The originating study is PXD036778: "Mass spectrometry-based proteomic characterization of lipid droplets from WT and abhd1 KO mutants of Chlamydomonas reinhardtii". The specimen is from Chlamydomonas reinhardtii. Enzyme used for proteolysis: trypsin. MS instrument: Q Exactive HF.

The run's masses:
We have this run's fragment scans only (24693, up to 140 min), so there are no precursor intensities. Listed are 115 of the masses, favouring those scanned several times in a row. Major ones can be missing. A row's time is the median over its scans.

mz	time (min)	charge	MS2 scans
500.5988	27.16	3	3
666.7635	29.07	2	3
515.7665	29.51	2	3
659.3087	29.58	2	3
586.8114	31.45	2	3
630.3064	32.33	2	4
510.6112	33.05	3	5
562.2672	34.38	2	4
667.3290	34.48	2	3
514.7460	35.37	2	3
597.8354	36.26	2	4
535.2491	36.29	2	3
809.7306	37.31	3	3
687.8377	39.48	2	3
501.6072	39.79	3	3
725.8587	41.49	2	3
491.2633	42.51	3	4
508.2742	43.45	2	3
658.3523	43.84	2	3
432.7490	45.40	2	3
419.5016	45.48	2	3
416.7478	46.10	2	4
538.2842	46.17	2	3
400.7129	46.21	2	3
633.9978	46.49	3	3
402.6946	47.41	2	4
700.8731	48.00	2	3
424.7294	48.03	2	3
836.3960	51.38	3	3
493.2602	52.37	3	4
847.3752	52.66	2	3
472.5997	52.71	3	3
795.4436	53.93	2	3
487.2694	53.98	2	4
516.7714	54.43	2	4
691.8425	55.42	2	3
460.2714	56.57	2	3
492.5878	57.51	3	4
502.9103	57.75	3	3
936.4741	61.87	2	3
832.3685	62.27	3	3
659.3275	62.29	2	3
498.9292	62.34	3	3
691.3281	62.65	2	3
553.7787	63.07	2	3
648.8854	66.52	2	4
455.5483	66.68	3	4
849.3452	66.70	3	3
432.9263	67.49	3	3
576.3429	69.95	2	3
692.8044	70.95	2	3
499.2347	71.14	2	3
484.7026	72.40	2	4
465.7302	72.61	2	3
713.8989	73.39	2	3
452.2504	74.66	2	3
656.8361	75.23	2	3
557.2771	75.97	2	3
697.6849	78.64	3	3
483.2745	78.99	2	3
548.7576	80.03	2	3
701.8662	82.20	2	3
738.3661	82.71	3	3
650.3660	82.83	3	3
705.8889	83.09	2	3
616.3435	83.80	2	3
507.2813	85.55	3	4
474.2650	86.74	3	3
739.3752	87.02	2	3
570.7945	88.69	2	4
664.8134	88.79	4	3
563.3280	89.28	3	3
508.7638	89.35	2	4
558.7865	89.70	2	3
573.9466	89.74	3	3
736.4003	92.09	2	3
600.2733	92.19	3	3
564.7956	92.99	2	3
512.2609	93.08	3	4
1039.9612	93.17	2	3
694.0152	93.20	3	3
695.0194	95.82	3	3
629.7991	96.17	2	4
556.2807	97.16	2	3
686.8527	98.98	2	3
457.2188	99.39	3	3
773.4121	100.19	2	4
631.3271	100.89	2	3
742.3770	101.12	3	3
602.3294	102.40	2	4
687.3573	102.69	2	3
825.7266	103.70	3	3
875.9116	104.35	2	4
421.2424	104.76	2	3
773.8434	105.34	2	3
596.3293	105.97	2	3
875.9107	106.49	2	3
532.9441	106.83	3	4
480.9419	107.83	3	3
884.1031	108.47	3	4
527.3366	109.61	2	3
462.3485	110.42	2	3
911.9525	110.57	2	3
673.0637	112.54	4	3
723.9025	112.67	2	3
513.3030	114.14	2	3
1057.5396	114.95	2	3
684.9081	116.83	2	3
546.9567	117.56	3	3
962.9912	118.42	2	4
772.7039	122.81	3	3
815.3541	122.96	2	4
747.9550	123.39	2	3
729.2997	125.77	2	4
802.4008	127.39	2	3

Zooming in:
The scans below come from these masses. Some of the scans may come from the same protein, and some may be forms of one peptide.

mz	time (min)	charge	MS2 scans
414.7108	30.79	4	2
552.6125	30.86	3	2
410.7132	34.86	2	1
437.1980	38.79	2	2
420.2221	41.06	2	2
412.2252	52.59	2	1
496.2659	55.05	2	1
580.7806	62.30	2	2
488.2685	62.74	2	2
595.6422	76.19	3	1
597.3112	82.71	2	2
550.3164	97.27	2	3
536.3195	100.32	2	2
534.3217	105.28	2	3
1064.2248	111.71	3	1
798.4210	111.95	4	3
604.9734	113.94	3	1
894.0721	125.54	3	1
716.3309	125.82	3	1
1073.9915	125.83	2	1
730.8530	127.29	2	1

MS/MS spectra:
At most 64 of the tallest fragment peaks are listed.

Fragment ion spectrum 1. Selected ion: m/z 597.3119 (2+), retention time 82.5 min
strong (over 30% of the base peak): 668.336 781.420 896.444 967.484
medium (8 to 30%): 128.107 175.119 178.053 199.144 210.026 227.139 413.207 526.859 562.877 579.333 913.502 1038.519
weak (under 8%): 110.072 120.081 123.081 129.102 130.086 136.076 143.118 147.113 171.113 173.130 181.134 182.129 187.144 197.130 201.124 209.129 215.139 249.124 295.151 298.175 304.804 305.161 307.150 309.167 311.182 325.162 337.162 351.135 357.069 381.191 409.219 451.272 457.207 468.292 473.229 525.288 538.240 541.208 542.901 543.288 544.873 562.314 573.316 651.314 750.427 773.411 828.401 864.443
Ions assigned:
y1 +R 175.12
y6 668.34
y7 +I 781.42
y8 +D 896.44
y9 +A 967.48
y10 +A 1038.52
b2 +[Acetyl]-LA 227.14
b3 +A 298.18
b4 +D 413.21
y2-NH3 305.16
y6-NH3 651.31
b2-H2O 209.13
a1 128.11
a2 199.14
IG-CO internal 143.12
IG internal 171.11
TF internal 249.12
immonium F 120.08
Putative peptide: [Acetyl]-LAADIGSTTFR - 0.90

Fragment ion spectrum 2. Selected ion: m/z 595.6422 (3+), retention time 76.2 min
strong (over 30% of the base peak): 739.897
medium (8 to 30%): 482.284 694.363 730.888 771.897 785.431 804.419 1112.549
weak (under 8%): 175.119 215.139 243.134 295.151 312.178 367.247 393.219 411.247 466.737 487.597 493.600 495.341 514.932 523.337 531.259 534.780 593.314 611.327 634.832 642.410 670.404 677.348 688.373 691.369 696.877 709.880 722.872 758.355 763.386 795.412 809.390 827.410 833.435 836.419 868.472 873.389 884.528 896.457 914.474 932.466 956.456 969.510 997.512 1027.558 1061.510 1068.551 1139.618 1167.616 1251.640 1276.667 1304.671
Ions assigned:
y1 +R 175.12
y2 +H 312.18
y3 +V 411.25
y4 +A 482.28
y5 +E 611.33
y6 +M[Oxidation] 758.36
y7 +D 873.39
y13++ 771.90
y13+++ 514.93
y14++ +E 836.42
b2 +IE 243.13
b9 1027.56
y2-NH3 295.15
y5-H2O 593.31
y6-CH4SO 694.36
y7-CH4SO 809.39
y8-CH4SO 956.46
y10-CH4SO 1112.55
y13-CH4SO++ 739.90
y13-NH3++ 763.39
y14-CH4SO++ 804.42
y14-H2O++ 827.41
a2 215.14
PLR internal 367.25
PLRGV internal 523.34
PLRGVF internal 670.40
Putative peptide: IEPLRGVFDM[Oxidation]EAVHR - 0.99

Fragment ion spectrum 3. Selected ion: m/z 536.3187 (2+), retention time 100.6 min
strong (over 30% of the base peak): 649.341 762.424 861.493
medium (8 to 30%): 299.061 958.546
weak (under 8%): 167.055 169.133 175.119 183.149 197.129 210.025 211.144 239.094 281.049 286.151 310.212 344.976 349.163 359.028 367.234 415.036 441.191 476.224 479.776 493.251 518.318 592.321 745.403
Ions assigned:
y1 +R 175.12
y3 +W[Trp->Kynurenin]Q 493.25
y4 +V 592.32
y5 +G 649.34
y6 +L 762.42
y7 +V 861.49
y8 +P 958.55
y8++ 479.78
b2 +LP 211.14
b3 +V 310.21
y2-NH3 286.15
y3-NH3 476.22
y6-NH3 745.40
a2 183.15
PV-CO internal 169.13
PV internal 197.13
PVLG internal 367.23
Putative peptide: LPVLGVW[Trp->Kynurenin]QR - 0.90

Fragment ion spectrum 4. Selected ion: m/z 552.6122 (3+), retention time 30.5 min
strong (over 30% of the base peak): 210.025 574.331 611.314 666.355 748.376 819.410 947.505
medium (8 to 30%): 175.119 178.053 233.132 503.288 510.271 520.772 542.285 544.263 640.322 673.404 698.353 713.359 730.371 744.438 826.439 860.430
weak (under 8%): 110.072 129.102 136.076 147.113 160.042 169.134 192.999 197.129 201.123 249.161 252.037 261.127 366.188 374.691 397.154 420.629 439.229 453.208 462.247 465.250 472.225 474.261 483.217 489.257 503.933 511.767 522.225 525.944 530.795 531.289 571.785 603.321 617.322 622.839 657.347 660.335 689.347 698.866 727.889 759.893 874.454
Ions assigned:
y1 +R 175.12
y3 +TY 439.23
y4 +A 510.27
y5 +T 611.31
y6 +H 748.38
y6++ 374.69
y7 +A 819.41
y8 +K 947.51
y8++ 474.26
y9++ +L 530.80
y12++ +STM[Oxidation] 698.35
b2 +M[Oxidation]L 261.13
y6-H2O 730.37
y8-H2O++ 465.25
y12-CH4SO++ 666.36
y12-H2O++ 689.35
b2-CH4SO 197.13
a2 233.13
LS internal 201.12
immonium H 110.07
immonium Y 136.08
Putative peptide: M[Oxidation]LSTM[Oxidation]LKAHTATYR - 0.99

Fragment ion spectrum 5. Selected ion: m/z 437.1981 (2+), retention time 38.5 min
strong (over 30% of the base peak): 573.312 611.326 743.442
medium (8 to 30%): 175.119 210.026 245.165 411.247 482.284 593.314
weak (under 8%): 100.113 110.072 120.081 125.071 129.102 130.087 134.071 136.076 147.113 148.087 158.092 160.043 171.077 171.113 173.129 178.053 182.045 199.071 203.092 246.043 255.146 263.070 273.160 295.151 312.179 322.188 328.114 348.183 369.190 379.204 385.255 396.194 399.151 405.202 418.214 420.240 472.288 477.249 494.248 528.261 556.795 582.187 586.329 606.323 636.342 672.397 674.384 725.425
Relative to scan 2, the neutral mass is about 911.52 Da lighter. Recurring here: scan 2's y1, y2, y3, y4 and y5.
Ions assigned:
y1 +R 175.12
y2 +H 312.18
y3 +V 411.25
y4 +A 482.28
y5 +E 611.33
b2 +DM[Oxidation] 263.07
y1-NH3 158.09
y2-NH3 295.15
y5-H2O 593.31
b2-CH4SO 199.07
b3-CH4SO 328.11
b4-CH4SO 399.15
precursor-CH4SO++ 405.20
immonium H 110.07
Putative peptide: DM[Oxidation]EAVHR - 0.99

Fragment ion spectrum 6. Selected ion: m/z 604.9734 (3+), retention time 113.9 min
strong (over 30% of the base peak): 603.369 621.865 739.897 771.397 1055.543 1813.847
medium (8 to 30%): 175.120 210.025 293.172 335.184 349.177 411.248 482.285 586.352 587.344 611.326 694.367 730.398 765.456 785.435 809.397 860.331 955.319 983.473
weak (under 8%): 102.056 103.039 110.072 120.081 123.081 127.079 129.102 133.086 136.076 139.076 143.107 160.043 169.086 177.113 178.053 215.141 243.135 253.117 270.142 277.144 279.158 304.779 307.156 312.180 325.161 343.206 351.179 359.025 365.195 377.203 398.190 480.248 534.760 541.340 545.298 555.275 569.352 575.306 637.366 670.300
Relative to scan 2, this peptide measures about 27.99 Da heavier. Recurring here: scan 2's y1, y2, y3, y4 and y5. Moved by the same mass: that scan's b9 to 1055.54.
Ions assigned:
y1 +R 175.12
y2 +H 312.18
y3 +V 411.25
y4 +A 482.29
y5 +E 611.33
b5 637.37
b9 1055.54
y6-CH4SO 694.37
y7-CH4SO 809.40
b2-H2O 253.12
a2 243.14
immonium E 102.06
immonium H 110.07
immonium F 120.08
Putative peptide: [Formyl]-IEPLRGVFDM[Oxidation]EAVHR - 0.80

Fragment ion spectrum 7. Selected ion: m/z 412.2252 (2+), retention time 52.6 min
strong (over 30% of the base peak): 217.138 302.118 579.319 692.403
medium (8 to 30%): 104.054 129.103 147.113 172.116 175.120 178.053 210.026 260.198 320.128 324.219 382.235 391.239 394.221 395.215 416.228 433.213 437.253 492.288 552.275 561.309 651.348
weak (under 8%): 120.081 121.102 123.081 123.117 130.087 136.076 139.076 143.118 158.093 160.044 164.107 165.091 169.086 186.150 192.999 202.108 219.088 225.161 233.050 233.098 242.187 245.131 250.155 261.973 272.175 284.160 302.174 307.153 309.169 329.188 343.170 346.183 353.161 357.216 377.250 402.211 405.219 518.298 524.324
Ions assigned:
y1 +K 147.11
y2 +L 260.20
y3 +M 391.24
y4 +T 492.29
y5 +S 579.32
y6 +L 692.40
b2 +ML 245.13
b4 +ST 433.21
y1-H2O 129.10
y1-NH3 130.09
y2-H2O 242.19
y5-H2O 561.31
a2 217.14
a4 405.22
TM internal 233.10
LST-H2O internal 284.16
STM-H2O internal 302.12
LST internal 302.17
STM internal 320.13
TML internal 346.18
immonium M 104.05
Putative peptide: MLSTMLK - 0.99

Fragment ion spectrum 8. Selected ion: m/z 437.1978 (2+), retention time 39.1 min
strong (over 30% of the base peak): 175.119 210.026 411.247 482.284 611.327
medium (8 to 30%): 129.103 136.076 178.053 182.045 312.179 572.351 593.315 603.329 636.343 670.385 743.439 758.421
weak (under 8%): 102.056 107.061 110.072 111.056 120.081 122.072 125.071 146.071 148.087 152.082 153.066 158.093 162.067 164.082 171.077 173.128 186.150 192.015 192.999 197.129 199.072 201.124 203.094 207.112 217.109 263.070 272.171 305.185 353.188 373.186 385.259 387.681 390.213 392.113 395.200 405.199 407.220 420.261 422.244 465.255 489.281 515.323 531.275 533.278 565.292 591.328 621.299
The same precursor as scan 5. The peaks in common include that scan's b2, y1, y2, y3, y4 and y5.
Ions assigned:
y1 +R 175.12
y2 +H 312.18
y3 +V 411.25
y4 +A 482.28
y5 +E 611.33
b2 +DM[Oxidation] 263.07
b3 +E 392.11
y1-NH3 158.09
y4-NH3 465.26
y5-H2O 593.32
b2-CH4SO 199.07
precursor-CH4SO++ 405.20
immonium E 102.06
immonium H 110.07
Putative peptide: DM[Oxidation]EAVHR - 0.99

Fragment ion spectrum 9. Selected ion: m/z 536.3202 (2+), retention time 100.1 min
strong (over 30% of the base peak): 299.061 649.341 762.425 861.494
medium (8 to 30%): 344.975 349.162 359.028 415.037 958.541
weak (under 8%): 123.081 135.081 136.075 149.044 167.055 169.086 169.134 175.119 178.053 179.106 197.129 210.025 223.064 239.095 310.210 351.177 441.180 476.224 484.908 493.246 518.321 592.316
Same precursor as scan 3. Recurring here: scan 3's b3, y1, y3, y4, y5, y6, y7 and y8.
Ions assigned:
y1 +R 175.12
y3 +W[Trp->Kynurenin]Q 493.25
y4 +V 592.32
y5 +G 649.34
y6 +L 762.43
y7 +V 861.49
y8 +P 958.54
b3 +LPV 310.21
y3-NH3 476.22
PV-CO internal 169.13
PV internal 197.13
Putative peptide: LPVLGVW[Trp->Kynurenin]QR - 0.90

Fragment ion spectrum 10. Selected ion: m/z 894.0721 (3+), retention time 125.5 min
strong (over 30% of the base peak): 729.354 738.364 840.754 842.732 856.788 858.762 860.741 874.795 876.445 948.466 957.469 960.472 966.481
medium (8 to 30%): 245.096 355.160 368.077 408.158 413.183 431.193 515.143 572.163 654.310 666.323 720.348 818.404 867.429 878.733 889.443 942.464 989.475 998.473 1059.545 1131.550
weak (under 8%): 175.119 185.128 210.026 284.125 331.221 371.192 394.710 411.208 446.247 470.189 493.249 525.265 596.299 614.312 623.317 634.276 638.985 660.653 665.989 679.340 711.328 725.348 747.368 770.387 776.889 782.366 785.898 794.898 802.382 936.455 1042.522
Ions assigned:
y1 +R 175.12
y2 +R 331.22
y3 +D 446.25
y6++ +ARD 394.71
y11++ 623.32
y13++ +TE 738.36
y14++ +I 794.90
y15++ +Y 876.45
y17++ +PM[Oxidation] 998.47
b3 +C[Trioxidation]SE 368.08
b4 +F 515.14
b5 +G 572.16
y11-H2O++ 614.31
y13-H2O++ 729.35
y14-H2O++ 785.90
y15-H2O++ 867.43
y17-CH4SO++ 966.48
y17-H2O++ 989.48
IADA internal 371.19
PM[Oxidation]Y internal 408.16
Putative peptide: C[Trioxidation]SEFGIPM[Oxidation]YITETGIADARDDRR - 0.85

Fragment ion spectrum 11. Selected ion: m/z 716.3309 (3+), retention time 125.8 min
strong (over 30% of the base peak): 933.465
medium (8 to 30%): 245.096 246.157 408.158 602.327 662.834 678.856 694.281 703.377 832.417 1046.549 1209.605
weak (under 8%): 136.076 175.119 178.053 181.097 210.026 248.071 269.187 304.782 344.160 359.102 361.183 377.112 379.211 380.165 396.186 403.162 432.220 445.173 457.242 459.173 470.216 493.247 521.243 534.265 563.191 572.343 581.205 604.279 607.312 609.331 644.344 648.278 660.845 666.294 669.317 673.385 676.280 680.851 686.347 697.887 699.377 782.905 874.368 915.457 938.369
Ions assigned:
y1 +R 175.12
y2 +A 246.16
y3 +D 361.18
y3++ 181.10
y4 +A 432.22
y6 +GI 602.33
y7 +T 703.38
y8 +E 832.42
y9 +T 933.47
y10 +I 1046.55
y11 +Y 1209.61
b2 +C[Carbamidomethyl]S 248.07
b3 +E 377.11
b5 +FG 581.21
b6 +I 694.28
b8 +PM[Oxidation] 938.37
y3-NH3 344.16
y7-NH3 686.35
y9-H2O 915.46
b3-H2O 359.10
b5-H2O 563.19
b6-H2O 676.28
a6 666.29
PM[Oxidation] internal 245.10
PM[Oxidation]Y internal 408.16
IPM[Oxidation]Y internal 521.24
immonium Y 136.08
Putative peptide: C[Carbamidomethyl]SEFGIPM[Oxidation]YITETGIADAR - 0.99

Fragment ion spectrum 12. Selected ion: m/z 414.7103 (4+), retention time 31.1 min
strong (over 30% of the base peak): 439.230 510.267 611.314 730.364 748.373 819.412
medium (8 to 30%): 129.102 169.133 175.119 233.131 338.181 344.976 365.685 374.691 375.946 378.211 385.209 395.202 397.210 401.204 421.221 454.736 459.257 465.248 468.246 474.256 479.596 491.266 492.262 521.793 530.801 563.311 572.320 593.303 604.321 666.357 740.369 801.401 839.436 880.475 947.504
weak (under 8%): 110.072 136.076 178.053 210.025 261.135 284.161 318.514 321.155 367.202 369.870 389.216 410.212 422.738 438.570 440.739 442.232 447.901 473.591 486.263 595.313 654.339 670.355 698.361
The same neutral mass as scan 4, at another charge. Shared peaks include scan 4's y5, y6, y6++, y7, y8, y8++, y9++ and y12++.
Ions assigned:
y1 +R 175.12
y2 +Y 338.18
y3 +T 439.23
y4 +A 510.27
y5 +T 611.31
y6 +H 748.37
y6++ 374.69
y7 +A 819.41
y7++ 410.21
y8 +K 947.50
y8++ 474.26
y9++ +L 530.80
y10++ +M[Oxidation] 604.32
y12++ +ST 698.36
b8++ 454.74
y2-NH3 321.16
y3-H2O 421.22
y4-H2O 492.26
y5-H2O 593.30
y6-H2O 730.36
y6-H2O++ 365.69
y7-H2O 801.40
y7-H2O++ 401.20
y8-H2O++ 465.25
y9-H2O++ 521.79
y10-CH4SO++ 572.32
y10-H2O++ 595.31
y12-CH4SO++ 666.36
b3-CH4SO 284.16
b4-CH4SO 385.21
a2 233.13
immonium H 110.07
immonium Y 136.08
Putative peptide: M[Oxidation]LSTM[Oxidation]LKAHTATYR - 0.99

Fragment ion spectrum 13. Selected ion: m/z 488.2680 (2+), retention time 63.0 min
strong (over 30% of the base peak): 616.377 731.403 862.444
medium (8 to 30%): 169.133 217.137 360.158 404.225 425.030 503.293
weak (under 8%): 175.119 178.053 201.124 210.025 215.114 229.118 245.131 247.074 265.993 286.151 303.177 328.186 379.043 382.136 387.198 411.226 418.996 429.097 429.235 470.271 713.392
Ions assigned:
y1 +R 175.12
y3 +AG 303.18
y4 +T 404.23
y5 +V 503.29
y6 +L 616.38
y7 +D 731.40
y8 +M 862.44
b2 +IM 245.13
b3 +D 360.16
y2-NH3 215.11
y3-NH3 286.15
y4-NH3 387.20
y7-H2O 713.39
a2 217.14
VT internal 201.12
DL internal 229.12
MD internal 247.07
DLV internal 328.19
DLVT internal 429.24
Putative peptide: IMDLVTAGR - 0.99

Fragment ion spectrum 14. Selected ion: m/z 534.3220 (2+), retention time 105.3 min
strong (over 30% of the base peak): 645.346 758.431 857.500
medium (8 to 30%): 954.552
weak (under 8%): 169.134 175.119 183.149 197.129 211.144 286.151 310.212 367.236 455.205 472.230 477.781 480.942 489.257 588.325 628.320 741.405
Compared with scan 3, the neutral mass is about 3.99 Da lighter. The peaks in common include scan 3's b2, b3 and y1. Shifted by that mass: that scan's y3 to 489.26, y4 to 588.33, y5 to 645.35, y6 to 758.43, y7 to 857.50.
Ions assigned:
y1 +R 175.12
y3 +WQ 489.26
y4 +V 588.33
y5 +G 645.35
y6 +L 758.43
y7 +V 857.50
y8 +P 954.55
y8++ 477.78
b2 +LP 211.14
b3 +V 310.21
y2-NH3 286.15
y3-NH3 472.23
y5-NH3 628.32
y6-NH3 741.41
a2 183.15
PV-CO internal 169.13
PV internal 197.13
PVLG internal 367.24
Putative peptide: LPVLGVWQR - 0.99

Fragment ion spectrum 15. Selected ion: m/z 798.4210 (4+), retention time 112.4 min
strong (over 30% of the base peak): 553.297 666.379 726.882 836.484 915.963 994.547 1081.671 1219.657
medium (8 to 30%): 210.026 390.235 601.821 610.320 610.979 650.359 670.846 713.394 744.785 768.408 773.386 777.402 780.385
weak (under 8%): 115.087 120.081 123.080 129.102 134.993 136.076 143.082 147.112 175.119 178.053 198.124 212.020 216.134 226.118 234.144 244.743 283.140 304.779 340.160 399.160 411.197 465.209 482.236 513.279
Ions assigned:
y1 +K 147.11
y2 +S 234.14
y4 +GV 390.24
y5 +Y 553.30
y6 +L 666.38
y8 +GI 836.48
y10 +GT 994.55
y12 +PQ 1219.66
b2 +AA 143.08
b6 482.24
y1-H2O 129.10
y2-H2O 216.13
y12-NH3++ 601.82
b6-NH3 465.21
a2 115.09
PQ-CO internal 198.12
PQ internal 226.12
PQG internal 283.14
PGGQ internal 340.16
PGGQA internal 411.20
immonium F 120.08
immonium Y 136.08
Putative peptide: AAPGGQAAQVGLVSHHITFEPQGTGILYGVSK - 0.90

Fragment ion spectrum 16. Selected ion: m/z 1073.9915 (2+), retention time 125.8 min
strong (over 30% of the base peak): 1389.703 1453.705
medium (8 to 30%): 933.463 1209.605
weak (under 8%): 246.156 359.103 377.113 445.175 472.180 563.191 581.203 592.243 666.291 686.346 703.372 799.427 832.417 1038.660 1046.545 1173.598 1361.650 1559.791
Same neutral mass as scan 11, at another charge and at about the same time. Shared peaks include scan 11's b3, b5, y2, y7, y8, y9, y10 and y11.
Ions assigned:
y2 +AR 246.16
y7 703.37
y8 +E 832.42
y9 +T 933.46
y10 +I 1046.55
y11 +Y 1209.61
y13 +PM[Oxidation] 1453.71
b3 +C[Carbamidomethyl]SE 377.11
b5 +FG 581.20
y7-NH3 686.35
y13-CH4SO 1389.70
b3-H2O 359.10
b5-H2O 563.19
Putative peptide: C[Carbamidomethyl]SEFGIPM[Oxidation]YITETGIADAR - 0.99

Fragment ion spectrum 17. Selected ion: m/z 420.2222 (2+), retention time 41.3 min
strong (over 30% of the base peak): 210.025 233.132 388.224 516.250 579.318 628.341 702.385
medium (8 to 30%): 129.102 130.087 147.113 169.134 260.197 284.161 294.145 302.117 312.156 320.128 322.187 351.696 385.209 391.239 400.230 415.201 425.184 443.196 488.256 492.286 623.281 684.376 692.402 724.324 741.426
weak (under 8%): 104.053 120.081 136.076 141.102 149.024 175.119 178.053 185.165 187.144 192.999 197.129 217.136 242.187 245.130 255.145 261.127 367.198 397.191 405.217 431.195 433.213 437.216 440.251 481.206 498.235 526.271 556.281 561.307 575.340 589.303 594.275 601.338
Compared with scan 7, this peptide measures about 15.99 Da heavier. Shared peaks include that scan's y1, y2, y3, y4, y5 and y6. Shifted by that mass: that scan's b2 to 261.13.
Ions assigned:
y1 +K 147.11
y2 +L 260.20
y3 +M 391.24
y4 +T 492.29
y5 +S 579.32
y6 +L 692.40
b2 +M[Oxidation]L 261.13
y1-H2O 129.10
y1-NH3 130.09
y2-H2O 242.19
y5-H2O 561.31
b2-CH4SO 197.13
b3-CH4SO 284.16
b4-CH4SO 385.21
b4-H2O 431.20
b5-CH4SO 516.25
a2 233.13
precursor-CH4SO++ 388.22
STM-H2O internal 302.12
STM internal 320.13
LSTM internal 433.21
immonium M 104.05
Putative peptide: M[Oxidation]LSTMLK - 0.99

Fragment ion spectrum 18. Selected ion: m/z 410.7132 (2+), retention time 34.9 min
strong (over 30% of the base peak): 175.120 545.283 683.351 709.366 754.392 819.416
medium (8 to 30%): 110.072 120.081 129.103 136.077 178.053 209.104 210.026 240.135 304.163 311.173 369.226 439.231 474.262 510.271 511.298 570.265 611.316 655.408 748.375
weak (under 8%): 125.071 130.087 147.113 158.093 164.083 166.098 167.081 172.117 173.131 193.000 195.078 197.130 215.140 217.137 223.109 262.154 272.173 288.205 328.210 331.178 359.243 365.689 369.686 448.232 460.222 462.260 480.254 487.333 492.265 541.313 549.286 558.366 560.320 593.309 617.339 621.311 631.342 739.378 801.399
Ions assigned:
y1 +R 175.12
y3 +TY 439.23
y4 +A 510.27
y5 +T 611.32
y6 +H 748.38
b2 +AH 209.10
y1-NH3 158.09
y5-H2O 593.31
y6-H2O++ 365.69
precursor 819.42
immonium H 110.07
immonium Y 136.08
Putative peptide: AHTATYR as its M+1 isotope - 0.90

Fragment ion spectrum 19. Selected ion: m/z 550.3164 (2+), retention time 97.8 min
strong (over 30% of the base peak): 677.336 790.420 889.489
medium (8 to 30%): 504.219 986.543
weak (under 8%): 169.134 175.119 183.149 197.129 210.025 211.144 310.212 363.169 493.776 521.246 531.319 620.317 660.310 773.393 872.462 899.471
Compared with scan 14, the neutral mass is about 31.99 Da heavier. Shared peaks include scan 14's b2, b3 and y1. Moved by the same mass: scan 14's y3 to 521.25, y4 to 620.32, y5 to 677.34, y6 to 790.42, y7 to 889.49.
Ions assigned:
y1 +R 175.12
y3 +W[Dioxidation]Q 521.25
y4 +V 620.32
y5 +G 677.34
y6 +L 790.42
y7 +V 889.49
y8 +P 986.54
y8++ 493.78
b2 +LP 211.14
b3 +V 310.21
y3-NH3 504.22
y5-NH3 660.31
y6-NH3 773.39
y7-NH3 872.46
a2 183.15
PV-CO internal 169.13
PV internal 197.13
Putative peptide: LPVLGVW[Dioxidation]QR - 0.90

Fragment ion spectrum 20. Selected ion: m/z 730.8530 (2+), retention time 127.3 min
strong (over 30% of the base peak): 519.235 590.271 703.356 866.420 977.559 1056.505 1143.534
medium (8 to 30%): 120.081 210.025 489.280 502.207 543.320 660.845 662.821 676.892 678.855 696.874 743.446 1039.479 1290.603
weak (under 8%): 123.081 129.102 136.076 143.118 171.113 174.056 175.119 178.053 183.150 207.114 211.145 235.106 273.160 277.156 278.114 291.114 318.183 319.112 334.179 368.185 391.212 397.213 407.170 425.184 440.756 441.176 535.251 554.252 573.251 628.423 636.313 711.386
Ions assigned:
y1 +R 175.12
y4 +PSC[Carbamidomethyl] 519.24
y5 +A 590.27
y6 +L 703.36
y7 +Y 866.42
y8 +W[Trp->Kynurenin] 1056.51
y9 +S 1143.53
y10 +F 1290.60
b2 +GI 171.11
b3 +F 318.18
y4-NH3 502.21
y5-NH3 573.25
y8-NH3 1039.48
a2 143.12
FS-CO internal 207.11
FS internal 235.11
YL internal 277.16
SW[Trp->Kynurenin] internal 278.11
FSW[Trp->Kynurenin]-H2O internal 407.17
FSW[Trp->Kynurenin] internal 425.18
SW[Trp->Kynurenin]Y internal 441.18
immonium F 120.08
immonium Y 136.08
Putative peptide: GIFSW[Trp->Kynurenin]YLAPSC[Carbamidomethyl]R - 0.90

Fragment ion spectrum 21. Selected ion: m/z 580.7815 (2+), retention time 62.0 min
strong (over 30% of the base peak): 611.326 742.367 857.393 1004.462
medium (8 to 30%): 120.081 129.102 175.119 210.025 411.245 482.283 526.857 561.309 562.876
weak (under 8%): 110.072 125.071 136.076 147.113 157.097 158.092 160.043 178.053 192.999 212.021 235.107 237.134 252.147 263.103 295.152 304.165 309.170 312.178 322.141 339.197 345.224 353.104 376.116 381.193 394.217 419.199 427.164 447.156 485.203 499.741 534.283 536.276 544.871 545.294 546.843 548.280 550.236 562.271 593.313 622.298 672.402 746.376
Compared with scan 5, this peptide measures about 287.17 Da heavier. Shared peaks include scan 5's y1, y2, y3, y4 and y5. Shifted by that mass: that scan's b2 to 550.24 (b5 here).
Ions assigned:
y1 +R 175.12
y2 +H 312.18
y3 +V 411.25
y4 +A 482.28
y5 +E 611.33
y6 +M 742.37
y7 +D 857.39
y8 +F 1004.46
b2 +GV 157.10
b3 +F 304.17
b5 +DM 550.24
y1-NH3 158.09
y2-NH3 295.15
y3-NH3 394.22
y5-H2O 593.31
a2 129.10
FD-CO internal 235.11
VH internal 237.13
FD internal 263.10
DME internal 376.12
DMEA internal 447.16
immonium H 110.07
immonium F 120.08
Putative peptide: GVFDMEAVHR - 0.99

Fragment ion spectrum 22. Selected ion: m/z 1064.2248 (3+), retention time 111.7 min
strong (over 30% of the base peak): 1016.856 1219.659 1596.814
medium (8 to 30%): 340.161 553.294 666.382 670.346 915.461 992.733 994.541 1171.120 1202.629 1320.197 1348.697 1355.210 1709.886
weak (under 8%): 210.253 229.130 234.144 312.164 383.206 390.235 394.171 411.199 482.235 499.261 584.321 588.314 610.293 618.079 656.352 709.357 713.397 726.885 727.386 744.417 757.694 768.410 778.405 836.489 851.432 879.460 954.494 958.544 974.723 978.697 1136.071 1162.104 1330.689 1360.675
Same neutral mass as scan 15, at another charge. Recurring here: that scan's b6, y2, y4, y5, y6, y8, y10 and y12.
Ions assigned:
y2 +SK 234.14
y4 +GV 390.24
y5 +Y 553.29
y6 +L 666.38
y8 +GI 836.49
y10 +GT 994.54
y12 +PQ 1219.66
y13 +E 1348.70
y15 +TF 1596.81
y16 +I 1709.89
y26++ 1355.21
y30+++ 1016.86
b6 482.24
b10 851.43
y12-NH3 1202.63
y13-H2O 1330.69
y17-NH3++ 915.46
y22-NH3++ 1162.10
PGGQ internal 340.16
PGGQA internal 411.20
HITF internal 499.26
Putative peptide: AAPGGQAAQVGLVSHHITFEPQGTGILYGVSK - 0.90

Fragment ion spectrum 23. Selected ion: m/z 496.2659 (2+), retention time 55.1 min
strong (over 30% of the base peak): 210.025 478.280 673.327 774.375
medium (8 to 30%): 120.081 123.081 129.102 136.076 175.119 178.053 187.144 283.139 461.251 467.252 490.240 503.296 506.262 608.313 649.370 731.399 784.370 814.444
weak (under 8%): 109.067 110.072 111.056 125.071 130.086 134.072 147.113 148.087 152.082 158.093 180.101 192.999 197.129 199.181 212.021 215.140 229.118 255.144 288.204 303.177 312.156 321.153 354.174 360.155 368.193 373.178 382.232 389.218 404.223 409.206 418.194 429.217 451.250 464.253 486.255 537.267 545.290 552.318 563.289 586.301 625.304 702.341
Compared with scan 13, this peptide measures about 16.00 Da heavier. The peaks in common include scan 13's y1, y3, y4, y5 and y7.
Ions assigned:
y1 +R 175.12
y3 +AG 303.18
y4 +T 404.22
y5 +V 503.30
y7 +DL 731.40
y1-NH3 158.09
y8-CH4SO 814.44
b2-CH4SO 197.13
b3-CH4SO 312.16
Putative peptide: IM[Oxidation]DLVTAGR - 0.90

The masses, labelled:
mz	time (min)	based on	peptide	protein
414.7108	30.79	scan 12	M[Oxidation]LSTM[Oxidation]LKAHTATYR	Glycoside hydrolase (A0A2K3DX29)
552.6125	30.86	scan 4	M[Oxidation]LSTM[Oxidation]LKAHTATYR	Glycoside hydrolase (A0A2K3DX29)
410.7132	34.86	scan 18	AHTATYR as its M+1 isotope	Glycoside hydrolase (A0A2K3DX29)
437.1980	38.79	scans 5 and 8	DM[Oxidation]EAVHR	Glycoside hydrolase (A0A2K3DX29)
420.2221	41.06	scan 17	M[Oxidation]LSTMLK	Glycoside hydrolase (A0A2K3DX29)
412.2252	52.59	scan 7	MLSTMLK	Glycoside hydrolase (A0A2K3DX29)
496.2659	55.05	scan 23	IM[Oxidation]DLVTAGR	Glycoside hydrolase (A0A2K3DX29)
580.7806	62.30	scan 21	GVFDMEAVHR	Glycoside hydrolase (A0A2K3DX29)
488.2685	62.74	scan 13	IMDLVTAGR	Glycoside hydrolase (A0A2K3DX29)
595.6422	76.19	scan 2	IEPLRGVFDM[Oxidation]EAVHR	Glycoside hydrolase (A0A2K3DX29)
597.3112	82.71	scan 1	[Acetyl]-LAADIGSTTFR	Glycoside hydrolase (A0A2K3DX29)
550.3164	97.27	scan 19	LPVLGVW[Dioxidation]QR	Glycoside hydrolase (A0A2K3DX29)
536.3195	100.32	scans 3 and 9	LPVLGVW[Trp->Kynurenin]QR	Glycoside hydrolase (A0A2K3DX29)
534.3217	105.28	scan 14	LPVLGVWQR	Glycoside hydrolase (A0A2K3DX29)
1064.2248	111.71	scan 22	AAPGGQAAQVGLVSHHITFEPQGTGILYGVSK	Glycoside hydrolase (A0A2K3DX29)
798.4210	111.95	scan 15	AAPGGQAAQVGLVSHHITFEPQGTGILYGVSK	Glycoside hydrolase (A0A2K3DX29)
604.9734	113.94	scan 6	[Formyl]-IEPLRGVFDM[Oxidation]EAVHR (uncertain)	Glycoside hydrolase (A0A2K3DX29), if the peptide is right
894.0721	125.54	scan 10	C[Trioxidation]SEFGIPM[Oxidation]YITETGIADARDDRR	Glycoside hydrolase (A0A2K3DX29)
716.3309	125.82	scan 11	C[Carbamidomethyl]SEFGIPM[Oxidation]YITETGIADAR	Glycoside hydrolase (A0A2K3DX29)
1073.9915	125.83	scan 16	C[Carbamidomethyl]SEFGIPM[Oxidation]YITETGIADAR	Glycoside hydrolase (A0A2K3DX29)
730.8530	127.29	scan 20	GIFSW[Trp->Kynurenin]YLAPSC[Carbamidomethyl]R	Glycoside hydrolase (A0A2K3DX29)

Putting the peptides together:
- Scans 1, 2, 3, 4, 5, 7, 8, 9, 10, 11, 12, 13, 14, 15, 16, 17, 18, 19, 20, 21, 22 and 23: 13 peptides of Glycoside hydrolase (CHLRE_03g171050v5, A0A2K3DX29). These scans cover residues 82-92, 100-114, 199-221, 225-256, 284-292, 313-324 and 348-370 of its 508 residues. Scan 6 may belong here too.